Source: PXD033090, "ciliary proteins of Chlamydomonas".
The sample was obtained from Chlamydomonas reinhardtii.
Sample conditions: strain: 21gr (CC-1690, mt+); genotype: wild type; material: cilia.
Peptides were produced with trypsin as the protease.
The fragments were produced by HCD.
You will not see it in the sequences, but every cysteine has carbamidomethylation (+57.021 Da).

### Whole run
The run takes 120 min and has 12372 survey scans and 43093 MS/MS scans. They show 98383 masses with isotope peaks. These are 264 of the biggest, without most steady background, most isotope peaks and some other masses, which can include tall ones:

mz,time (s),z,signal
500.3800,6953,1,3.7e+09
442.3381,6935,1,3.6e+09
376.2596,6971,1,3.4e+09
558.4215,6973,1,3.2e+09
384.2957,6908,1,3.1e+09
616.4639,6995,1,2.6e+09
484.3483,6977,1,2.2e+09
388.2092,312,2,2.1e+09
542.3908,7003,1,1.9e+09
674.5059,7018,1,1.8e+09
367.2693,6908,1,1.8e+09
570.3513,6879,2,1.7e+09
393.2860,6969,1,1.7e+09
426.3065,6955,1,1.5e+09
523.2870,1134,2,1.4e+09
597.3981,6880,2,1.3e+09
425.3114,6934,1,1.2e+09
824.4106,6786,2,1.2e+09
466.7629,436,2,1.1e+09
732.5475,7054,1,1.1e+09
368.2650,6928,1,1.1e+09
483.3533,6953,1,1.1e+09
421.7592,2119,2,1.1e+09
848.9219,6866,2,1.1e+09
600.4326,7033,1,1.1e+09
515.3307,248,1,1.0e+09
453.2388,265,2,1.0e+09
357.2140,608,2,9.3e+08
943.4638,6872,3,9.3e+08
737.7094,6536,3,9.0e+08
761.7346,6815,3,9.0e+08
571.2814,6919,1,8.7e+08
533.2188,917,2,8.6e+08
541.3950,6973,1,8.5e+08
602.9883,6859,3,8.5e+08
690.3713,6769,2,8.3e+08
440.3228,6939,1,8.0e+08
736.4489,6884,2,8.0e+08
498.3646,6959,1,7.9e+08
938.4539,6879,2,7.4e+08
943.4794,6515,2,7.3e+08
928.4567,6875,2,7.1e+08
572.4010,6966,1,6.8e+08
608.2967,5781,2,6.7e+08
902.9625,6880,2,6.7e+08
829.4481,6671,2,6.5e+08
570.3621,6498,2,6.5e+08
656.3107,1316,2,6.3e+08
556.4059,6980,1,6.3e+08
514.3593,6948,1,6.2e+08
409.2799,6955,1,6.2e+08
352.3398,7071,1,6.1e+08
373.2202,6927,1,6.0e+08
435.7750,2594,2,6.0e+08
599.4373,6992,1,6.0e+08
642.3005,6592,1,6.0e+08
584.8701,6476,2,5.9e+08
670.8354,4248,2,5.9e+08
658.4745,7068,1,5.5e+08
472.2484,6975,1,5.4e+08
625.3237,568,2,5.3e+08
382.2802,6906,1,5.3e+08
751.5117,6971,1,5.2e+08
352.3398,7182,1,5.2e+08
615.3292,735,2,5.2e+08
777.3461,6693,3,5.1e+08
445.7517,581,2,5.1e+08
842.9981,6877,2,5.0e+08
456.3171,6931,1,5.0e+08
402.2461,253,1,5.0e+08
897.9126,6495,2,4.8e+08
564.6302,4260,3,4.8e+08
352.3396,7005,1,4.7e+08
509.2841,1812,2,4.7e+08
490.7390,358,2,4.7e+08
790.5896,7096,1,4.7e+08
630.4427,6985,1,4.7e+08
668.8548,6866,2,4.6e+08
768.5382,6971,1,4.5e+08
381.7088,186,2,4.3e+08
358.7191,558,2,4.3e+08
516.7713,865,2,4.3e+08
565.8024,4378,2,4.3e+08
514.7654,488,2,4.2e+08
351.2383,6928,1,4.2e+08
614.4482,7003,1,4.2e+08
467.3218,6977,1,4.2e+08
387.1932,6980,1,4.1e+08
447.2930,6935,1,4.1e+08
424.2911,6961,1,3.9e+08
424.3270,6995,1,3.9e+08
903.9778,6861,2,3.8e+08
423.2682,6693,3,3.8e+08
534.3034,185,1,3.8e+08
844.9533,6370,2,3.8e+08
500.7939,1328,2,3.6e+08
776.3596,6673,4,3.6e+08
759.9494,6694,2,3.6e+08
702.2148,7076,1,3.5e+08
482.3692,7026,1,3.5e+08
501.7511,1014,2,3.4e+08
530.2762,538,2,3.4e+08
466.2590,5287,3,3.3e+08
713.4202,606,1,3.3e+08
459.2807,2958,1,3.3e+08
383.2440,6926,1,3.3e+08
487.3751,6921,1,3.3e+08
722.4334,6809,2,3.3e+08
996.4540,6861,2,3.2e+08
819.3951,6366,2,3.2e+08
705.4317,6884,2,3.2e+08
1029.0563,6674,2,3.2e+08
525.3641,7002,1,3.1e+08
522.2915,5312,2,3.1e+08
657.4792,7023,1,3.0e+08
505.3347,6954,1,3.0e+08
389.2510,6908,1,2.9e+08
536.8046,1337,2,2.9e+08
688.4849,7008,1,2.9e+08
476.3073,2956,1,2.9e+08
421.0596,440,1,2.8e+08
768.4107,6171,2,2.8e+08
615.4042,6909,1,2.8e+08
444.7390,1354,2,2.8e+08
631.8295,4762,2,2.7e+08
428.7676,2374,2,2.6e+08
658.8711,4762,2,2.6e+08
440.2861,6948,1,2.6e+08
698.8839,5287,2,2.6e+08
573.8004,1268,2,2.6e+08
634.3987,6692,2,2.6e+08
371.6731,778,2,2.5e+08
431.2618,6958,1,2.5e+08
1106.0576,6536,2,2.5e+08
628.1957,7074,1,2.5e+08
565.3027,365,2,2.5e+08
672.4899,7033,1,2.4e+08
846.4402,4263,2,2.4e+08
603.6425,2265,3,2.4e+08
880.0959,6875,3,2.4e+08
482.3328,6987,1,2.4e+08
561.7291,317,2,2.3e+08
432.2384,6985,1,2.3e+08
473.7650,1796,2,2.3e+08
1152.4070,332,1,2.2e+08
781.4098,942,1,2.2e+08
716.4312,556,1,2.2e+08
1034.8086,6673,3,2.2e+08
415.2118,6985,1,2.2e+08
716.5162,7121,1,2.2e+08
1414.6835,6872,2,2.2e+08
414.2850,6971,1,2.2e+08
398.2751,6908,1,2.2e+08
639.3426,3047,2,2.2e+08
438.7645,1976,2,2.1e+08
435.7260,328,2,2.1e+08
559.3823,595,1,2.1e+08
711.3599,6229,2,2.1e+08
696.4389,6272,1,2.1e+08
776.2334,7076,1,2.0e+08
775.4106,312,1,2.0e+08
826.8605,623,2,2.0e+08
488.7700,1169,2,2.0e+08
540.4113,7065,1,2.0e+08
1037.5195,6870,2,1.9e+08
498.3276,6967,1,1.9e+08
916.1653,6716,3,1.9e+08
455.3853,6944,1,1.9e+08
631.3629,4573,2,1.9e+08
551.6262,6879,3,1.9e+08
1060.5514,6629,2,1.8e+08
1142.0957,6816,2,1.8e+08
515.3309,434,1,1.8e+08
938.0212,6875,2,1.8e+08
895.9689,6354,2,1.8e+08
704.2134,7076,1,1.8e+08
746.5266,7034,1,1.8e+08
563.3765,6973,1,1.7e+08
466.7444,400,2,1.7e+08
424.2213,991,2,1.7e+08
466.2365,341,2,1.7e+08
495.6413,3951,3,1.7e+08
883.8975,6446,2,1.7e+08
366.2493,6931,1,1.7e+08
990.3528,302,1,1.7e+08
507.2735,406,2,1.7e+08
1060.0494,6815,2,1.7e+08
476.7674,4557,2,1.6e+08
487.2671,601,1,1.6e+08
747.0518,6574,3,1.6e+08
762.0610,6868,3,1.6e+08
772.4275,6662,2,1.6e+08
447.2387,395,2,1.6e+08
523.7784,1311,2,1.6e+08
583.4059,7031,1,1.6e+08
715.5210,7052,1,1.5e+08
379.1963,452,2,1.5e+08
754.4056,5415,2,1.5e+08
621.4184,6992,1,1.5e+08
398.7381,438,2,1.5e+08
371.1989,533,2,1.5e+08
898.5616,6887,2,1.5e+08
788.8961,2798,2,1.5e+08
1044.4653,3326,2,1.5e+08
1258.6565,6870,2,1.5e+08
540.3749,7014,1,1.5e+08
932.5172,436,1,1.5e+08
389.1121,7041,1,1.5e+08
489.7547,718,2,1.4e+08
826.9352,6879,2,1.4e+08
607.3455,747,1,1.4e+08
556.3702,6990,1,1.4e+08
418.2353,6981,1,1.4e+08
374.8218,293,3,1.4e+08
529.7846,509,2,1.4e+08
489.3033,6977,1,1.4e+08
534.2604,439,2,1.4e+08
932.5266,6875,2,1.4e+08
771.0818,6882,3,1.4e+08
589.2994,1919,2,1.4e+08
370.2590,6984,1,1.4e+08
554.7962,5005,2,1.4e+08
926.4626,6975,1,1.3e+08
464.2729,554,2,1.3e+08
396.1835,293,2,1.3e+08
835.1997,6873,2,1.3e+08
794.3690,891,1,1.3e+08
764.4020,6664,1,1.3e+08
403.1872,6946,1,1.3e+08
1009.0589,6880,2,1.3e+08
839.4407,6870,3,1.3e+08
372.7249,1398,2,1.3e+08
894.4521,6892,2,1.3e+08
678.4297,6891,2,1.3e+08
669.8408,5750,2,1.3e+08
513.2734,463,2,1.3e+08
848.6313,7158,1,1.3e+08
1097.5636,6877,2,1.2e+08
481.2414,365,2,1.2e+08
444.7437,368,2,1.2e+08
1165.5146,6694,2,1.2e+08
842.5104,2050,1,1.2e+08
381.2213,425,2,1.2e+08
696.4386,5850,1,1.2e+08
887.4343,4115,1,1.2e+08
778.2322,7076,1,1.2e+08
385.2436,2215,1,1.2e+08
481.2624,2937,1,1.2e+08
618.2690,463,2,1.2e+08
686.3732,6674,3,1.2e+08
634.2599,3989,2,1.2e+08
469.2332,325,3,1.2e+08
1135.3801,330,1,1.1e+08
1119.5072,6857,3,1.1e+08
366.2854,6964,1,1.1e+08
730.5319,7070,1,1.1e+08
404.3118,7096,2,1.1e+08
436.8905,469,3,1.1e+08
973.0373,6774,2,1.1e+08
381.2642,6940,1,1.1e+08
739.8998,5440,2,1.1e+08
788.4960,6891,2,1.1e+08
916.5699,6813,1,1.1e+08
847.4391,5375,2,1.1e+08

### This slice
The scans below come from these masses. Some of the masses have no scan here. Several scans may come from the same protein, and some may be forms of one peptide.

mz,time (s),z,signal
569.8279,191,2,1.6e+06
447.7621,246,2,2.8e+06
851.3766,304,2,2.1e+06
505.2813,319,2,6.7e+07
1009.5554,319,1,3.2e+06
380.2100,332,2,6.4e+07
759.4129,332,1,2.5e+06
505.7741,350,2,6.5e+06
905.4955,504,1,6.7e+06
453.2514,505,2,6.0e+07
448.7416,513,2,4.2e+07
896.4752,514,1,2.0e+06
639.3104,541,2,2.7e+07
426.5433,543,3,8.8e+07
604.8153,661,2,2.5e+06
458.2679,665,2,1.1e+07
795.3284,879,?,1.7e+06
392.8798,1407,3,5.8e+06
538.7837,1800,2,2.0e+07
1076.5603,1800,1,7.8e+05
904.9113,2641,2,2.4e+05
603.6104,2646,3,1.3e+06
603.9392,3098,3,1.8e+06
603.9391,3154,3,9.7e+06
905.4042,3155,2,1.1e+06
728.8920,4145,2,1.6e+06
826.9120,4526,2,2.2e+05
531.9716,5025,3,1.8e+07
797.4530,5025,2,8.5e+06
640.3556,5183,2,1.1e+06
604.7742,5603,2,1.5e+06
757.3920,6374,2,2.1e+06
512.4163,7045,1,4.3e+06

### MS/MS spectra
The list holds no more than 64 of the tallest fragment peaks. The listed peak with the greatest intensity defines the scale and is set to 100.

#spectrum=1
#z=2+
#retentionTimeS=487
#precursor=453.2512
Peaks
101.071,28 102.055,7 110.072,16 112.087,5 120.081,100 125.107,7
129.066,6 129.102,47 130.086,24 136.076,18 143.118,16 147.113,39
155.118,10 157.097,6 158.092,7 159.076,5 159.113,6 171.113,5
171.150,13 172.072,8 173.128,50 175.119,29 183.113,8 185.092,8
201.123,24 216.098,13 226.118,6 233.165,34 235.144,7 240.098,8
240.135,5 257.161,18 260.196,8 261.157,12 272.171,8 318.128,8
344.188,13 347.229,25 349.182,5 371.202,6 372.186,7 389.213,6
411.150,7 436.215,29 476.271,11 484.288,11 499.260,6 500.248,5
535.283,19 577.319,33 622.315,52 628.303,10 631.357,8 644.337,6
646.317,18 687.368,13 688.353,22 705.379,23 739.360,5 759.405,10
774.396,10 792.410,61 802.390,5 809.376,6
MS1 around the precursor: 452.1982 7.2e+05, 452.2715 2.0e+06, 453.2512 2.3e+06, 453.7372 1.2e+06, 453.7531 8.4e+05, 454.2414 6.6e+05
Leading candidate: LSQTESLK (confident, 99%)
Annotated peaks:
101.071,Imm-Q
102.055,Imm-E
129.102,y1-H2O
130.086,y1-NH3
147.113,y1
173.128,a2
183.113,b2-H2O
201.123,b2
260.196,y2
318.128,internal TES
344.188,y6-H2O++
347.229,y3
476.271,y4
577.319,y5
687.368,y6-H2O
688.353,y6-NH3
705.379,y6
774.396,y7-H2O
792.410,y7

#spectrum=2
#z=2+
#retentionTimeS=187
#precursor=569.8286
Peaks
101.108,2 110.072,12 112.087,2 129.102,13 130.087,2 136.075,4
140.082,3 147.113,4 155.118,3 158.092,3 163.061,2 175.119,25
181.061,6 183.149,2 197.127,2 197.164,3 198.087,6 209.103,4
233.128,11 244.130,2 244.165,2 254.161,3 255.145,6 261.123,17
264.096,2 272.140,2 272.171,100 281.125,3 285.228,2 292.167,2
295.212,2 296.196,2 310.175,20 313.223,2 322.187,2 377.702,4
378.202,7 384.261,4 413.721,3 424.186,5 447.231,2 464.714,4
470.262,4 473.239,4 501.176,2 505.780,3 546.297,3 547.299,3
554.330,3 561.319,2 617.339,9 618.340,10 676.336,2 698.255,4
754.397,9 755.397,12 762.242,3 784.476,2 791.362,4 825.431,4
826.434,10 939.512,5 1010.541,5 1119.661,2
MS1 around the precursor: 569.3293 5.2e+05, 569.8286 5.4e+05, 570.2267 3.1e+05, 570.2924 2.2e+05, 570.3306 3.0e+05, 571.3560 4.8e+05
Leading candidate: KAIAHAVANSR picked at isotope +1 (confident, 99%)
Annotated peaks:
101.108,a1
110.072,Imm-H
112.087,Imm-R-NH3
158.092,y1-NH3
175.119,y1
285.228,a3
295.212,b3-H2O
296.196,b3-NH3
313.223,b3
322.187,internal IAH
377.702,y7++
378.202,y7++ M+1
384.261,b4
447.231,y4
546.297,y5
547.299,y5 M+1
617.339,y6
618.340,y6 M+1
754.397,y7
755.397,y7 M+1
825.431,y8
826.434,y8 M+1

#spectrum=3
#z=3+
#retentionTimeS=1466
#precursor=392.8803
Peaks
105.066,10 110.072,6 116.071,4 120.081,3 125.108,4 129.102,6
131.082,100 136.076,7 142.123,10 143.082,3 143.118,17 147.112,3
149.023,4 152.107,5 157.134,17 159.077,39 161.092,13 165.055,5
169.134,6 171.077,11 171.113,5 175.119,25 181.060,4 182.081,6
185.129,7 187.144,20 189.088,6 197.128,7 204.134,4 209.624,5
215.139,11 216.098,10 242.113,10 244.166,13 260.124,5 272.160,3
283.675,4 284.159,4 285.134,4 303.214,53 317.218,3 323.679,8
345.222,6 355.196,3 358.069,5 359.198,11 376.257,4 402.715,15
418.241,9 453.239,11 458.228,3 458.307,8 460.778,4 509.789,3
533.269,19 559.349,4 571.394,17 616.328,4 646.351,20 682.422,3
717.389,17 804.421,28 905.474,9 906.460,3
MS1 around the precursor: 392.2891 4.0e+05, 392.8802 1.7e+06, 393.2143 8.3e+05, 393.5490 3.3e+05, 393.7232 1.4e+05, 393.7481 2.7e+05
Leading candidate: SALTSALDDKR (confident, 99%)
Annotated peaks:
131.082,a2
157.134,internal AL-CO
159.077,b2
161.092,internal TS-CO
171.077,internal TS-H2O
175.119,y1
185.129,internal AL
187.144,internal LT-CO
189.088,internal TS
197.128,internal LT-H2O
209.624,y3++
215.139,internal LT
242.113,internal TSA-H2O
244.166,a3
260.124,internal TSA
272.160,b3
303.214,y2
323.679,y5++
355.196,b4-H2O
359.198,y6++
402.715,y7++
418.241,y3
453.239,y8++
533.269,y4
646.351,y5
717.389,y6
804.421,y7
905.474,y8

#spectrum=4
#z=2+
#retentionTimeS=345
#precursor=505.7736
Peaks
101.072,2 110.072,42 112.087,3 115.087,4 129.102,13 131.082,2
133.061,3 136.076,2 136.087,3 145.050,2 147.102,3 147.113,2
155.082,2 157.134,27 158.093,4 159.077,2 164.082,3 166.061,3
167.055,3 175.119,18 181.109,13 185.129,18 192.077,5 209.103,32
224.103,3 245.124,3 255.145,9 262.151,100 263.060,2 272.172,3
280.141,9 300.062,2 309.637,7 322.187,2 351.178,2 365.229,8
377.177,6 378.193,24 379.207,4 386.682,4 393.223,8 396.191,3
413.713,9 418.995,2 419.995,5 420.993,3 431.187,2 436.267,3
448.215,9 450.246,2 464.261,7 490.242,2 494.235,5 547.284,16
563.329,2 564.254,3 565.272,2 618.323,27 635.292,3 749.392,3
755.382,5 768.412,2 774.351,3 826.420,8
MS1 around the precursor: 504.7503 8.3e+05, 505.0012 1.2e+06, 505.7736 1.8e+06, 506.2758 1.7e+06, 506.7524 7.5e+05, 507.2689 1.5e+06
Leading candidate: AIAHAVAN(deam)SR (confident, 99%)
Annotated peaks:
110.072,Imm-H
112.087,Imm-R-NH3
157.134,a2
158.093,y1-NH3
175.119,y1
181.109,internal AH-CO
185.129,b2
209.103,internal AH
245.124,y2-NH3
262.151,y2
280.141,internal AHA
322.187,internal IAH
365.229,a4
377.177,y3
378.193,y7++
379.207,internal AHAV
393.223,b4
413.713,y8++
431.187,y4-NH3
436.267,a5
448.215,y4
464.261,b5
547.284,y5
563.329,b6
618.323,y6
749.392,b8
755.382,y7
826.420,y8

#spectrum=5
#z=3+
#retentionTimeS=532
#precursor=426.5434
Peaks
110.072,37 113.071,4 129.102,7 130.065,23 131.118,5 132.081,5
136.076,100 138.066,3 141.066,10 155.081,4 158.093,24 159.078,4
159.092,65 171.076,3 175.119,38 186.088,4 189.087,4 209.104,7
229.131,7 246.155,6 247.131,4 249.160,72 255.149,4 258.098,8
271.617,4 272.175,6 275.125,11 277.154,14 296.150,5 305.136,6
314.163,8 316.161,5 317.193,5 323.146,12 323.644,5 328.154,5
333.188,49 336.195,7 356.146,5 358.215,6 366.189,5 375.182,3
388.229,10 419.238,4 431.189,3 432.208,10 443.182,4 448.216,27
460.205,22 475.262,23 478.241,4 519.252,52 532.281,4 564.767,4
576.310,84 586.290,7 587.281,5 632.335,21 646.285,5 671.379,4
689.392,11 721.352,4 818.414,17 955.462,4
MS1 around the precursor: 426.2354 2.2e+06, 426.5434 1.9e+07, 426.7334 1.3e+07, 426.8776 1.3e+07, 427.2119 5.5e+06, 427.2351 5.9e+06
Leading candidate: NAHHWLADSAR (confident, 99%)
Annotated peaks:
110.072,Imm-H
141.066,internal SA-H2O
158.093,a2
159.078,internal SA
159.092,Imm-W
175.119,y1
186.088,b2
209.104,internal AH
229.131,y2-NH3
246.155,y2
247.131,internal HH-CO
275.125,internal HH
305.136,b3-H2O
316.161,y3-NH3
323.146,b3
323.644,b5++
333.188,y3
431.189,y4-NH3
432.208,a4
443.182,b4-NH3
448.216,y4
460.205,b4
478.241,y8++
519.252,y5
632.335,y6
646.285,b5
818.414,y7

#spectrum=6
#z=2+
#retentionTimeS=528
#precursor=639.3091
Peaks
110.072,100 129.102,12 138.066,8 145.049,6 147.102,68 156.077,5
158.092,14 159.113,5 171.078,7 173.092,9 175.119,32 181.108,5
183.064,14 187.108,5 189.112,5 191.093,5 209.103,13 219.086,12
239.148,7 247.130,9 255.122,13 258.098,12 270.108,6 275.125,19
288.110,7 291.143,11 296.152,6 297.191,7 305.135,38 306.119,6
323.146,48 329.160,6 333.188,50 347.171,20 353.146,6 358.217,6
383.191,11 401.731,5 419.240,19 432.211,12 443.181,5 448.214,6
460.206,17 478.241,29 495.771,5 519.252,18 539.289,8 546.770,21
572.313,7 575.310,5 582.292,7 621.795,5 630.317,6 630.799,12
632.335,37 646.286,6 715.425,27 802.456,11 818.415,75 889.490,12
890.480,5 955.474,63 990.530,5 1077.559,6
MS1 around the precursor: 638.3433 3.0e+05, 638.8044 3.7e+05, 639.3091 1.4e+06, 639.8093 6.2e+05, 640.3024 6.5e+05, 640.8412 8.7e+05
Same neutral mass as scan 5, at another charge and at about the same time. Recurring here: that scan's b5, y1, y3, y4, y5, y6, y7 and y8++.
Leading candidate: NAHHWLADSAR (confident, 99%)
Annotated peaks:
110.072,Imm-H
158.092,a2
175.119,y1
181.108,internal AH-CO
209.103,internal AH
247.130,internal HH-CO
275.125,internal HH
305.135,b3-H2O
306.119,b3-NH3
323.146,b3
333.188,y3
432.211,a4
443.181,b4-NH3
448.214,y4
460.206,b4
478.241,y8++
519.252,y5
546.770,y9++
582.292,y10++
630.799,precursor-NH3++
632.335,y6
646.286,b5
818.415,y7
955.474,y8

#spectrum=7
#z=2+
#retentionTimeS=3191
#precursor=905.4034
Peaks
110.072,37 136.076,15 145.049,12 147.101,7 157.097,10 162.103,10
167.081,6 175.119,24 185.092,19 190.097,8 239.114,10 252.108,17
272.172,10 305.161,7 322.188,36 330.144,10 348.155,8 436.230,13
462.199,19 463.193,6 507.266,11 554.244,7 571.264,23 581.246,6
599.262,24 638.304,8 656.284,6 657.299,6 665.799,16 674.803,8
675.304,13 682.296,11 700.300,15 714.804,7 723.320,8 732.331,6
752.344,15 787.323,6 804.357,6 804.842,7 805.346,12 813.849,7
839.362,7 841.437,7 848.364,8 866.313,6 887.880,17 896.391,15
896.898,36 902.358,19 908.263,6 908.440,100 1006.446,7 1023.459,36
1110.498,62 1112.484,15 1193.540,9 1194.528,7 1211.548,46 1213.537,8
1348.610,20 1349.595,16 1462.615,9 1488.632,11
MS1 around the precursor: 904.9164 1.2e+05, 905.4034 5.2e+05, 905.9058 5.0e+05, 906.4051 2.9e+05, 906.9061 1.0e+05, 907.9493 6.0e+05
Leading candidate: PSYNHTSN(deam)GVNMANFR (confident, 99%)
Annotated peaks:
110.072,Imm-H
136.076,Imm-Y
157.097,a2
167.081,b2-H2O
175.119,y1
185.092,b2
239.114,internal HT
252.108,internal NH
305.161,y2-NH3
322.188,y2
330.144,b3-H2O
348.155,b3
436.230,y3
462.199,b4
507.266,y4
571.264,a5
581.246,b5-H2O
599.262,b5
638.304,y5
665.799,y12-H2O++
674.803,y12++
675.304,y12++ M+1
682.296,b6-H2O
700.300,b6
723.320,y13-NH3++
752.344,y6
787.323,b7
804.357,y14-H2O++
804.842,y14-NH3++
805.346,y14-NH3++ M+1
848.364,y15-NH3++
896.391,precursor-H2O++
896.898,precursor-NH3++
902.358,b8
908.440,y8
1006.446,y9-NH3
1023.459,y9
1110.498,y10
1193.540,y11-H2O
1194.528,y11-NH3
1211.548,y11
1348.610,y12
1488.632,b14

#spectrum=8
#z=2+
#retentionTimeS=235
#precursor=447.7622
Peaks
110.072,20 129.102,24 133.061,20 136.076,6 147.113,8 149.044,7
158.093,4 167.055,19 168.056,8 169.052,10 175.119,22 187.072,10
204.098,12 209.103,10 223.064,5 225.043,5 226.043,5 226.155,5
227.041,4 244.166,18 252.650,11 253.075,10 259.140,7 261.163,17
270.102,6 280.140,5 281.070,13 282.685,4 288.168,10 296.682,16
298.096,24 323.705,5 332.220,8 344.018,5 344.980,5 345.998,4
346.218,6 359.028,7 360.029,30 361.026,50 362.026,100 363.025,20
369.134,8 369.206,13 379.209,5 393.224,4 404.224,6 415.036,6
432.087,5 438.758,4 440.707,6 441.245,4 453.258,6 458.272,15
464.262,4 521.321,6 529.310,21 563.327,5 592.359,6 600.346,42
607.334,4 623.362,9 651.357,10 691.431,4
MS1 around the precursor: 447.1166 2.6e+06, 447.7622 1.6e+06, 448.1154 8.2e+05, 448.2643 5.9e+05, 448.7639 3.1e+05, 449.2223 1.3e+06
Leading candidate: KAIAHAVAN (fairly confident, 95%)
Annotated peaks:
110.072,Imm-H
133.061,y1
187.072,y2-NH3
204.098,y2
252.650,b5-NH3++
261.163,b5++
288.168,b6-NH3++
296.682,b6++
346.218,b7++
438.758,precursor-H2O++
521.321,b5
592.359,b6
691.431,b7

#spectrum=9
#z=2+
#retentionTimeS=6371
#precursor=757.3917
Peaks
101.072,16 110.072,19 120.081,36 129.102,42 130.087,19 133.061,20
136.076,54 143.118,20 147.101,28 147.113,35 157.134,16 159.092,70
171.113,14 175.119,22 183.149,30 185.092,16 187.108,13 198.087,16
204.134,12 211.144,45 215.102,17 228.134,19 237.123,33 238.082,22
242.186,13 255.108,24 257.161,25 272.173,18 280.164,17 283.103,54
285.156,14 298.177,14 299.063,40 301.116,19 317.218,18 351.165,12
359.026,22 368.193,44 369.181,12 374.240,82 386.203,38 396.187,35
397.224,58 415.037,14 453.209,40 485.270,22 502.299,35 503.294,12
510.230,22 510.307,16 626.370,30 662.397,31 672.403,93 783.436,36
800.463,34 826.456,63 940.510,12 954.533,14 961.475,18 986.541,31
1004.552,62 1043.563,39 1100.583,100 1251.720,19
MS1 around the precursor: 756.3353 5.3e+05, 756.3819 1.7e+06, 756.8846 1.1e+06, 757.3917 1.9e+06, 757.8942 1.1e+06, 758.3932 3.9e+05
Leading candidate: EGGGLGGWQGLQGGLK (confident, 99%)
Annotated peaks:
101.072,Imm-Q
129.102,y1-H2O
130.087,y1-NH3
143.118,internal GL-CO
147.113,y1
159.092,Imm-W
171.113,internal GL
228.134,internal GGL
242.186,y2-H2O
283.103,b4-H2O
285.156,internal GGGL
301.116,b4
317.218,y3
374.240,y4
396.187,b5-H2O
453.209,b6-H2O
485.270,y5-NH3
502.299,y5
510.230,b7-H2O
672.403,y7
783.436,y8-NH3
800.463,y8
986.541,y9
1043.563,y10
1100.583,y11

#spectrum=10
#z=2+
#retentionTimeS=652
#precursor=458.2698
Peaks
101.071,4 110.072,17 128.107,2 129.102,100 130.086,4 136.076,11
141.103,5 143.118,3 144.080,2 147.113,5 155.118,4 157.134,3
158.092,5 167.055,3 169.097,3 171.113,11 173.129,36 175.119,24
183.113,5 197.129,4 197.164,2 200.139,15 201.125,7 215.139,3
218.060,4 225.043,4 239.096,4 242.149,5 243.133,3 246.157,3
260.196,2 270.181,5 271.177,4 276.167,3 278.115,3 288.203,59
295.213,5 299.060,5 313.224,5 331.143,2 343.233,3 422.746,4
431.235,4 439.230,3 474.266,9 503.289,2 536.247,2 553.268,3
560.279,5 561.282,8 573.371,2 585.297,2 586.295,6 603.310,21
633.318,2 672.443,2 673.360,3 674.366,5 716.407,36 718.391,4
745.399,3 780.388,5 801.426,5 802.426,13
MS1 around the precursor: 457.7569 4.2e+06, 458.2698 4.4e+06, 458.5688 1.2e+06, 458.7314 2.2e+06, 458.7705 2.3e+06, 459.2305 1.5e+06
Leading candidate: AKLEADLR (confident, 99%)
Annotated peaks:
158.092,y1-NH3
175.119,y1
183.113,b2-NH3
200.139,b2
271.177,y2-NH3
288.203,y2
295.213,b3-H2O
313.224,b3
422.746,y7++
474.266,y4
585.297,y5-H2O
603.310,y5
Further peaks fit a co-eluting peptide: LGALEQQR (2+), giving b2 171.113, b3 242.149, y3 431.235, y4 560.279, y5 673.360, y7 801.426

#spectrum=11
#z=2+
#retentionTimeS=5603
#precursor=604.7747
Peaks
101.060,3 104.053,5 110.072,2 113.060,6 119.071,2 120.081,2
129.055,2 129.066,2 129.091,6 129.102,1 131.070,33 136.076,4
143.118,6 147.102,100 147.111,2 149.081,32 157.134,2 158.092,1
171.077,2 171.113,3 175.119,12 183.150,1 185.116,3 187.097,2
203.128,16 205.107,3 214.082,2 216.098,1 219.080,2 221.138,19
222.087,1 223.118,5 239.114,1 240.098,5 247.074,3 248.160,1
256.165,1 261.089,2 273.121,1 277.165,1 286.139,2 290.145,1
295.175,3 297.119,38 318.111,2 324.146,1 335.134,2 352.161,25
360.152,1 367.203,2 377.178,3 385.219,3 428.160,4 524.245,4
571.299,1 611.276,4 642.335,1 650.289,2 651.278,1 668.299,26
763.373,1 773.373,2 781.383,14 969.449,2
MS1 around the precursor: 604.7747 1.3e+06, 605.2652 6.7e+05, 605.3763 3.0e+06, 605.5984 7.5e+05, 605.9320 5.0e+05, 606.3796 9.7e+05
Leading candidate: (pyro)-QQGMLGSFSDR (confident, 99%)
Annotated peaks:
104.053,Imm-M
120.081,Imm-F
158.092,y1-NH3
175.119,y1
222.087,b2-H2O
240.098,b2
273.121,y2-NH3
290.145,y2
297.119,b3
360.152,y3-NH3
377.178,y3
428.160,b4
524.245,y4
611.276,y5
650.289,y6-H2O
651.278,y6-NH3
668.299,y6
763.373,y7-H2O
781.383,y7
969.449,y9

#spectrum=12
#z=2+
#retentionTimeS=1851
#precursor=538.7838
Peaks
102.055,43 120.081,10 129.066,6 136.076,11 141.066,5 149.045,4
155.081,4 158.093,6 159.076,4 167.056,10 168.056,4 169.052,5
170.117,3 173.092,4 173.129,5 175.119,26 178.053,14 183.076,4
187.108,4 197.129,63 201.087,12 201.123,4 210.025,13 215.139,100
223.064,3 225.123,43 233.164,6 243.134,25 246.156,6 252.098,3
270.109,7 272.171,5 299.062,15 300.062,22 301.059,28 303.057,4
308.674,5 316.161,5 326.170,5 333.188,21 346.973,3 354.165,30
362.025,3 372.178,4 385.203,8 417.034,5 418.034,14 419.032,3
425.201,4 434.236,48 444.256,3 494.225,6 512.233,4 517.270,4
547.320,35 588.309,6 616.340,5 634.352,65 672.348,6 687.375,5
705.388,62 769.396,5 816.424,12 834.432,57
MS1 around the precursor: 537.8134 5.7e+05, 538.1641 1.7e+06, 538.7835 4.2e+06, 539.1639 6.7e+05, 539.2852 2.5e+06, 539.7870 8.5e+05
Leading candidate: ELEASLTSAR (confident, 99%)
Annotated peaks:
102.055,a1
141.066,internal AS-H2O
158.093,y1-NH3
159.076,internal AS
173.092,internal EA-CO
173.129,internal SL-CO
175.119,y1
183.076,internal EA-H2O
201.087,internal EA
201.123,internal SL
215.139,a2
225.123,b2-H2O
243.134,b2
246.156,y2
308.674,y6-H2O++
316.161,y3-NH3
333.188,y3
354.165,b3-H2O
372.178,b3
425.201,b4-H2O
434.236,y4
512.233,b5-H2O
547.320,y5
616.340,y6-H2O
634.352,y6
687.375,y7-H2O
705.388,y7
816.424,y8-H2O
834.432,y8

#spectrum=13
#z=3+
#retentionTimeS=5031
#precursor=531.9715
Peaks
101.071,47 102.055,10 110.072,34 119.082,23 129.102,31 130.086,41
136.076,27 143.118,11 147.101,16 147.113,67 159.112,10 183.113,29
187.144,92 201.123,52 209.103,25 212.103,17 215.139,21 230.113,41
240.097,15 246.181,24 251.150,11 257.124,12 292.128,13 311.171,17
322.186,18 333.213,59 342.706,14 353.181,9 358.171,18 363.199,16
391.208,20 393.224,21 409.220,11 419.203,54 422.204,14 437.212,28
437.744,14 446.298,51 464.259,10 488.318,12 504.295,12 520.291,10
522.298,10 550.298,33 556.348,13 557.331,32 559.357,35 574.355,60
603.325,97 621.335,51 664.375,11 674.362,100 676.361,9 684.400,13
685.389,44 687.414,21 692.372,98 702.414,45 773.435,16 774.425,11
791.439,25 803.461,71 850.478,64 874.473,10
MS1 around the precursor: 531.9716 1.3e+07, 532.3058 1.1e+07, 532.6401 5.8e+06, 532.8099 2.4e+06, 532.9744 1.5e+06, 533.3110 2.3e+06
Leading candidate: EVAHLAAVTQQLSVK (confident, 99%)
Annotated peaks:
101.071,Imm-Q
102.055,a1
110.072,Imm-H
129.102,y1-H2O
130.086,y1-NH3
147.113,y1
201.123,a2
209.103,internal AH
212.103,internal TQ-H2O
215.139,y4-NH3++
230.113,internal TQ
246.181,y2
251.150,internal HL
257.124,internal QQ
311.171,b6++
322.186,internal AHL
333.213,y3
342.706,y6-H2O++
358.171,internal TQQ
393.224,internal AHLA
409.220,a4
419.203,b4-H2O
437.212,b4
437.744,b9-H2O++
446.298,y4
550.298,b5
556.348,y5-H2O
557.331,y5-NH3
574.355,y5
603.325,b6-H2O
621.335,b6
664.375,a7
674.362,b7-H2O
684.400,y6-H2O
685.389,y6-NH3
692.372,b7
702.414,y6
773.435,b8-H2O
791.439,b8
803.461,y7
874.473,b9-H2O

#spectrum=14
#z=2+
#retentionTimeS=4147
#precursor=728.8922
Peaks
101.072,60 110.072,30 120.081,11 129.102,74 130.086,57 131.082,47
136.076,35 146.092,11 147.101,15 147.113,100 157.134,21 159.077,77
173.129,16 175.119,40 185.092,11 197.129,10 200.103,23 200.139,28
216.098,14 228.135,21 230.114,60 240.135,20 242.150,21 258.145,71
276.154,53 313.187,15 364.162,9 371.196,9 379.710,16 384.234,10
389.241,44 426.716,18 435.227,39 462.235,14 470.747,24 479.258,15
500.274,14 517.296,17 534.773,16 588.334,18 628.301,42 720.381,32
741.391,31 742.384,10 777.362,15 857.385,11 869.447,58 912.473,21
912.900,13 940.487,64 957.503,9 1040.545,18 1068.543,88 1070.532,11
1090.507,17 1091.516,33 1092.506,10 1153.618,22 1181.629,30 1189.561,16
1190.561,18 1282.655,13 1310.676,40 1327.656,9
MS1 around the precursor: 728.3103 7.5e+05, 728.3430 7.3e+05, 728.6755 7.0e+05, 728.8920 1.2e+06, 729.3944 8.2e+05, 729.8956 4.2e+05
Leading candidate: NLREDLQAQLEK (confident, 99%)
Annotated peaks:
101.072,Imm-Q
129.102,y1-H2O
130.086,y1-NH3
147.113,y1
200.103,internal QA
200.139,a2
228.135,b2
242.150,internal LQ
258.145,y2-H2O
276.154,y2
313.187,internal LQA
371.196,b6++
384.234,b3
389.241,y3
426.716,b7-NH3++
435.227,b7++
462.235,b8-NH3++
470.747,b8++
500.274,y4-NH3
517.296,y4
534.773,b9++
588.334,y5
628.301,b5
720.381,precursor-NH3++
741.391,b6
869.447,b7
940.487,b8
1040.545,a9
1068.543,b9
1181.629,b10
1310.676,b11

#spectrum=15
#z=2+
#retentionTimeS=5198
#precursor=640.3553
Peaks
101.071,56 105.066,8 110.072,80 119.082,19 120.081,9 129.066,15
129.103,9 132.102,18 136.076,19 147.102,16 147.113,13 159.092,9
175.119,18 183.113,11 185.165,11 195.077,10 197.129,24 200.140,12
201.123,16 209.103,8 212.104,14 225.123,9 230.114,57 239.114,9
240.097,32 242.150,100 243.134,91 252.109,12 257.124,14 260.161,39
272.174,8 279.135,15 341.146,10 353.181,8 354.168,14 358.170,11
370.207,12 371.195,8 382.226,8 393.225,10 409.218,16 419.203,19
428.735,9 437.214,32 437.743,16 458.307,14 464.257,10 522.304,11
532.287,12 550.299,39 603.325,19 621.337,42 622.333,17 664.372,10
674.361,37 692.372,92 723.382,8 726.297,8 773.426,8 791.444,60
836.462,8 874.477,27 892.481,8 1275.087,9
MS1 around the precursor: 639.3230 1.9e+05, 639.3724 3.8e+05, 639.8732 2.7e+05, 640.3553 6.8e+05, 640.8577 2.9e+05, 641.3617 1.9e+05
Compared with scan 13, this peptide measures about 314.20 Da lighter. The peaks in common include scan 13's b4, b5, b6, b7 and b8. Shifted by that mass: that scan's y4 to 132.102 (y1 here), y5 to 260.161 (y2 here).
Leading candidate: EVAHLAAVTQQL (confident, 99%)
Annotated peaks:
101.071,Imm-Q
110.072,Imm-H
132.102,y1
201.123,a2
209.103,internal AH
212.104,internal TQ-H2O
230.114,internal TQ
242.150,y2-H2O
243.134,y2-NH3
257.124,internal QQ
260.161,y2
358.170,internal TQQ
370.207,y3-H2O
371.195,y3-NH3
393.225,internal AHLA
409.218,a4
419.203,b4-H2O
437.214,b4
437.743,b9-H2O++
522.304,a5
532.287,b5-H2O
550.299,b5
603.325,b6-H2O
621.337,b6
674.361,b7-H2O
692.372,b7
773.426,b8-H2O
791.444,b8
874.477,b9-H2O
892.481,b9

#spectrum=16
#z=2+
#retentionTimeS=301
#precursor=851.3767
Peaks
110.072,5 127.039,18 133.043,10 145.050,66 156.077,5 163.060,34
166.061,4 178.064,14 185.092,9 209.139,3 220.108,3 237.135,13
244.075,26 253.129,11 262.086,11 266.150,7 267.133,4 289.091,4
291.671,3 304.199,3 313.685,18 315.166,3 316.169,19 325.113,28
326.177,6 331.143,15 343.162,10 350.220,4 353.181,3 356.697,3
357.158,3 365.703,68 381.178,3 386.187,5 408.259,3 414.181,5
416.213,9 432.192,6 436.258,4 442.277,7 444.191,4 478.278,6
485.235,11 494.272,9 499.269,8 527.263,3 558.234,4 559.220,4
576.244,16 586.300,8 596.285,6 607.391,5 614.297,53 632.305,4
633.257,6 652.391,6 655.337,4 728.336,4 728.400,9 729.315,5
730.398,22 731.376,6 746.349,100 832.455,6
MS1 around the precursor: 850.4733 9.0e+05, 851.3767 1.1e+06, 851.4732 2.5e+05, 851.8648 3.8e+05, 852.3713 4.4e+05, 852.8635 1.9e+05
Leading candidate: not identified

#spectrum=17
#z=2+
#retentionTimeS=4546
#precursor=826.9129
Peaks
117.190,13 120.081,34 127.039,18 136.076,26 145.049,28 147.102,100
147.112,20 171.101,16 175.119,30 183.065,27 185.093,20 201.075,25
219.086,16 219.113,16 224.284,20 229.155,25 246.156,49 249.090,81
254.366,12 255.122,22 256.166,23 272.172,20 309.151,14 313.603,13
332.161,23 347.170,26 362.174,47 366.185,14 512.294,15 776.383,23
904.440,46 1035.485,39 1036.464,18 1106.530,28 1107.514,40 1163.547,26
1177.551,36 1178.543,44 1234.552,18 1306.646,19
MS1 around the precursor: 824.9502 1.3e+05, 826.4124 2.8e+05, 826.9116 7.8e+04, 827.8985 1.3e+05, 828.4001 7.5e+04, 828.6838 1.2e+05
Leading candidate: no reliable match

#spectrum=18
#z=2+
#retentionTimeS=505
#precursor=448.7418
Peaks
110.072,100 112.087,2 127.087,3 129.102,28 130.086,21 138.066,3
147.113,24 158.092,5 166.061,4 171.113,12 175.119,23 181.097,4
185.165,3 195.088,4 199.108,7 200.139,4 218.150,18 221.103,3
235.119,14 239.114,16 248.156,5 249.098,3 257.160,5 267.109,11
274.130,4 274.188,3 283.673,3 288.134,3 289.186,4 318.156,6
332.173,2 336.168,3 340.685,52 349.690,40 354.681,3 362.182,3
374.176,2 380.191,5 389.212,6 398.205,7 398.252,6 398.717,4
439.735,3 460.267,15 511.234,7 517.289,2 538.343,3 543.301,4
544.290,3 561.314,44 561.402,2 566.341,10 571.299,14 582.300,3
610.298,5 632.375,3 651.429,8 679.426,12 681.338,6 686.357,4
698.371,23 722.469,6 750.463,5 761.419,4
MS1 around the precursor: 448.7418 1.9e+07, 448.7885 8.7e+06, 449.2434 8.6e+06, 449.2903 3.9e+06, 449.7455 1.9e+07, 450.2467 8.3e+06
Leading candidate: TPHTWVR (confident, 99%)
Annotated peaks:
110.072,Imm-H
112.087,Imm-R-NH3
158.092,y1-NH3
171.113,a2
175.119,y1
181.097,b2-H2O
199.108,b2
221.103,internal HT-H2O
235.119,internal PH
239.114,internal HT
257.160,y2-NH3
274.188,y2
288.134,internal TW
318.156,b3-H2O
336.168,b3
340.685,y5-H2O++
349.690,y5++
389.212,y6-H2O++
439.735,precursor-H2O++
460.267,y3
543.301,y4-H2O
544.290,y4-NH3
561.314,y4
698.371,y5

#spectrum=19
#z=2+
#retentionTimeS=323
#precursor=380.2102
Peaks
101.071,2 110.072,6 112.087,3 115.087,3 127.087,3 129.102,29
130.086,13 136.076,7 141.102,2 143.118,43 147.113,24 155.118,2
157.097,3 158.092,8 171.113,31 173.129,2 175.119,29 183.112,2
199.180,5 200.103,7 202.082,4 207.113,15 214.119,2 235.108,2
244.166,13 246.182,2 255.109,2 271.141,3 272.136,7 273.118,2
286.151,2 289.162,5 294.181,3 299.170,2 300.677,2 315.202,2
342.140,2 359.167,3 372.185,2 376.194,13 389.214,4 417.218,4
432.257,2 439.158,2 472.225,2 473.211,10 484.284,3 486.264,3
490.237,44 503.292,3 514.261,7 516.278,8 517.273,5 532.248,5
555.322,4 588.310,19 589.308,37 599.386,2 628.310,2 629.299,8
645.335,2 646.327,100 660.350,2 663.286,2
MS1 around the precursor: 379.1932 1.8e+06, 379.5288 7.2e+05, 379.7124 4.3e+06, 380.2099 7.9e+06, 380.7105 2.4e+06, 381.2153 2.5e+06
Leading candidate: IGVNSNR (confident, 99%)
Annotated peaks:
112.087,Imm-R-NH3
129.102,internal GV-CO
143.118,a2
157.097,internal GV
158.092,y1-NH3
171.113,b2
175.119,y1
202.082,internal NS
214.119,internal VN
271.141,internal GVN
272.136,y2-NH3
286.151,y5-H2O++
289.162,y2
359.167,y3-NH3
376.194,y3
472.225,y4-H2O
473.211,y4-NH3
490.237,y4
589.308,y5
628.310,y6-H2O
629.299,y6-NH3
646.327,y6

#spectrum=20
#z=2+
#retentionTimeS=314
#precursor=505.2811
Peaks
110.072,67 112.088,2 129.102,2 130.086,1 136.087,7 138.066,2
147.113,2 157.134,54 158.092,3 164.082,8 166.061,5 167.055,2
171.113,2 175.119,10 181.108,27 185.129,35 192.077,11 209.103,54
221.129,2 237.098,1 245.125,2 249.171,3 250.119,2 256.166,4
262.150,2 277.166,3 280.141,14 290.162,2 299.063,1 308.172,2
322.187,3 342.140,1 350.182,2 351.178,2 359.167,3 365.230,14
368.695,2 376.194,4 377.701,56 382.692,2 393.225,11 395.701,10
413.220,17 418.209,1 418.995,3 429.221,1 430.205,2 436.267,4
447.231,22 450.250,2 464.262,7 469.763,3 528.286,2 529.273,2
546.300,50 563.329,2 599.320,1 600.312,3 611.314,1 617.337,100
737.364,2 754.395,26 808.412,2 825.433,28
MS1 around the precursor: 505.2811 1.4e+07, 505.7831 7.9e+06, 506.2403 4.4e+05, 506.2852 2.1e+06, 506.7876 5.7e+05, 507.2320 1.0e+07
Against scan 4, the neutral mass is about 0.99 Da lighter. The peaks in common include that scan's b2, b4, b5, b6, y1 and y2. Moved by the same mass: that scan's y3 to 376.194, y4 to 447.231, y5 to 546.300, y6 to 617.337, y7 to 754.395.
Leading candidate: AIAHAVANSR (confident, 99%)
Annotated peaks:
110.072,Imm-H
112.088,Imm-R-NH3
157.134,a2
158.092,y1-NH3
171.113,internal AV
175.119,y1
181.108,internal AH-CO
185.129,b2
209.103,internal AH
245.125,y2-NH3
256.166,b3
262.150,y2
280.141,internal AHA
308.172,internal HAV
322.187,internal IAH
359.167,y3-NH3
365.230,a4
368.695,y7-H2O++
376.194,y3
377.701,y7++
393.225,b4
413.220,y8++
429.221,y4-H2O
430.205,y4-NH3
436.267,a5
447.231,y4
464.262,b5
469.763,y9++
528.286,y5-H2O
529.273,y5-NH3
546.300,y5
563.329,b6
600.312,y6-NH3
617.337,y6
737.364,y7-NH3
754.395,y7
808.412,y8-NH3
825.433,y8

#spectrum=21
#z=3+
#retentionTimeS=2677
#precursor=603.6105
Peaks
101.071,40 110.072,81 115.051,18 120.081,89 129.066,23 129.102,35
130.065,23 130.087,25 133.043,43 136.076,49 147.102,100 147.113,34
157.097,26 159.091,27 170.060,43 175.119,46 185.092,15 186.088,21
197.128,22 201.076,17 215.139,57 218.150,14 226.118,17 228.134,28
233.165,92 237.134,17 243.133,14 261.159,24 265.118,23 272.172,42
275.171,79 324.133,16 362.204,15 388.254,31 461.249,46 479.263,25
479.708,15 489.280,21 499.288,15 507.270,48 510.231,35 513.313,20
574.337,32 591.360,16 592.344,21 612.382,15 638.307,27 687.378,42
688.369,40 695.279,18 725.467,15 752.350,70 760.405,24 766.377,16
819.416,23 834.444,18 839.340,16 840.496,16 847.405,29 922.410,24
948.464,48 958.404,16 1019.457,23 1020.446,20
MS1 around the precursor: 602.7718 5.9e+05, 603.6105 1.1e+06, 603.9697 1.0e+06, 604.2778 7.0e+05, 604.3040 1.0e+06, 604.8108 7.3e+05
Against scan 7, this peptide measures about 0.98 Da lighter. The peaks in common include scan 7's b2, y1, y4, y5 and y6.
Leading candidate: PSYNHTSNGVNMANFR (fairly confident, 90%)
Annotated peaks:
110.072,Imm-H
120.081,Imm-F
136.076,Imm-Y
157.097,a2
175.119,y1
185.092,b2
479.708,b9++
507.270,y4
638.307,y5
752.350,y6
958.404,b9

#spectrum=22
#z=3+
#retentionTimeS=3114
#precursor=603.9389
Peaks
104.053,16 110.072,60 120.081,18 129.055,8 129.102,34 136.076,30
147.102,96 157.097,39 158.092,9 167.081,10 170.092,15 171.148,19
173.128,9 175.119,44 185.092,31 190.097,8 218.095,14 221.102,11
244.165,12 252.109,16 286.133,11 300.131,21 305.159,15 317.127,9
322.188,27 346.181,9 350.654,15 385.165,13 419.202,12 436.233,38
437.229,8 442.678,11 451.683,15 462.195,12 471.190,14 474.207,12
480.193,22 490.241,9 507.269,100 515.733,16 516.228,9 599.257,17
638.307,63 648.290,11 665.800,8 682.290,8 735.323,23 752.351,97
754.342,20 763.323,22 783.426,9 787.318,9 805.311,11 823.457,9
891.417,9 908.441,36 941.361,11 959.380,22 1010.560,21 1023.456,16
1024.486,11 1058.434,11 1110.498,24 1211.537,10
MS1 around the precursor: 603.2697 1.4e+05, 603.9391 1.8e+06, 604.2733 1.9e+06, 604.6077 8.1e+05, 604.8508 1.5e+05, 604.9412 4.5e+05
The same neutral mass as scan 7, at another charge. Shared peaks include scan 7's y3, y4, y5, y6, y8, y9, y10 and y11.
Leading candidate: PSYNHTSN(deam)GVNMANFR (confident, 99%)
Annotated peaks:
104.053,Imm-M
110.072,Imm-H
120.081,Imm-F
136.076,Imm-Y
157.097,a2
158.092,y1-NH3
167.081,b2-H2O
175.119,y1
185.092,b2
252.109,internal NH
300.131,b5++
305.159,y2-NH3
317.127,internal NMA
322.188,y2
350.654,b6++
385.165,b7-H2O++
419.202,y3-NH3
436.233,y3
442.678,b8-H2O++
451.683,b8++
462.195,b4
471.190,b9-H2O++
480.193,b9++
490.241,y4-NH3
507.269,y4
599.257,b5
638.307,y5
665.800,y12-H2O++
682.290,b6-H2O
735.323,y6-NH3
752.351,y6
891.417,y8-NH3
908.441,y8
941.361,b9-H2O
959.380,b9
1023.456,y9
1058.434,b10
1110.498,y10
1211.537,y11

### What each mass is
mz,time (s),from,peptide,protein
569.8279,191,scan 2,KAIAHAVANSR picked at isotope +1,CHLREDRAFT_24358
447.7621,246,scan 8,KAIAHAVAN,CHLREDRAFT_24358
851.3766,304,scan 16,not assigned,-
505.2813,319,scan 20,AIAHAVANSR,CHLREDRAFT_24358
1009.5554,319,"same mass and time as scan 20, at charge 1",AIAHAVANSR,CHLREDRAFT_24358
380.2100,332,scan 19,IGVNSNR,CHLREDRAFT_24358
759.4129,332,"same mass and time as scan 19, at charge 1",IGVNSNR,CHLREDRAFT_24358
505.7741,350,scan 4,AIAHAVAN(deam)SR,CHLREDRAFT_24358
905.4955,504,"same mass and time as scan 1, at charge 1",LSQTESLK,CHLREDRAFT_24358
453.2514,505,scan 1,LSQTESLK,CHLREDRAFT_24358
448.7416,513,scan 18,TPHTWVR,CHLREDRAFT_24358
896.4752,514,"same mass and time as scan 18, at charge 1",TPHTWVR,CHLREDRAFT_24358
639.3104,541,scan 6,NAHHWLADSAR,CHLREDRAFT_24358
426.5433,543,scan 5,NAHHWLADSAR,CHLREDRAFT_24358
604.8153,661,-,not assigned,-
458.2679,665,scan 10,AKLEADLR,CHLREDRAFT_24358
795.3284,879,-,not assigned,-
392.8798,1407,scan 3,SALTSALDDKR,CHLREDRAFT_24358
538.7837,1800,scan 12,ELEASLTSAR,CHLREDRAFT_24358
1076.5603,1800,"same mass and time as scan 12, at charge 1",ELEASLTSAR,CHLREDRAFT_24358
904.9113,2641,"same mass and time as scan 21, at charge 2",PSYNHTSNGVNMANFR,CHLREDRAFT_24358
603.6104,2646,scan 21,PSYNHTSNGVNMANFR,CHLREDRAFT_24358
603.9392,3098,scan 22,PSYNHTSN(deam)GVNMANFR,CHLREDRAFT_24358
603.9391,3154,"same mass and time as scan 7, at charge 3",PSYNHTSN(deam)GVNMANFR,CHLREDRAFT_24358
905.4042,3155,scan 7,PSYNHTSN(deam)GVNMANFR,CHLREDRAFT_24358
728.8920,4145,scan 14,NLREDLQAQLEK,CHLREDRAFT_24358
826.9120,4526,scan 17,not assigned,-
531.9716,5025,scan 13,EVAHLAAVTQQLSVK,CHLREDRAFT_24358
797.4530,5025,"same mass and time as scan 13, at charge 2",EVAHLAAVTQQLSVK,CHLREDRAFT_24358
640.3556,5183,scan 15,EVAHLAAVTQQL,CHLREDRAFT_24358
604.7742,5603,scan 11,(pyro)-QQGMLGSFSDR,CHLREDRAFT_24358
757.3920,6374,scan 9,EGGGLGGWQGLQGGLK,FAP9
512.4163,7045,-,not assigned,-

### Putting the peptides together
- Scans 1, 2, 3, 4, 5, 6, 7, 8, 10, 11, 12, 13, 14, 15, 18, 19, 20, 21 and 22: 15 peptides of Tektin (CHLREDRAFT_24358, A8J8F6). These scans cover residues 2-17, 87-94, 129-135, 159-169, 189-196, 236-242, 250-260, 263-273, 296-307, 320-330, 363-377 and 450-459 of its 482 residues.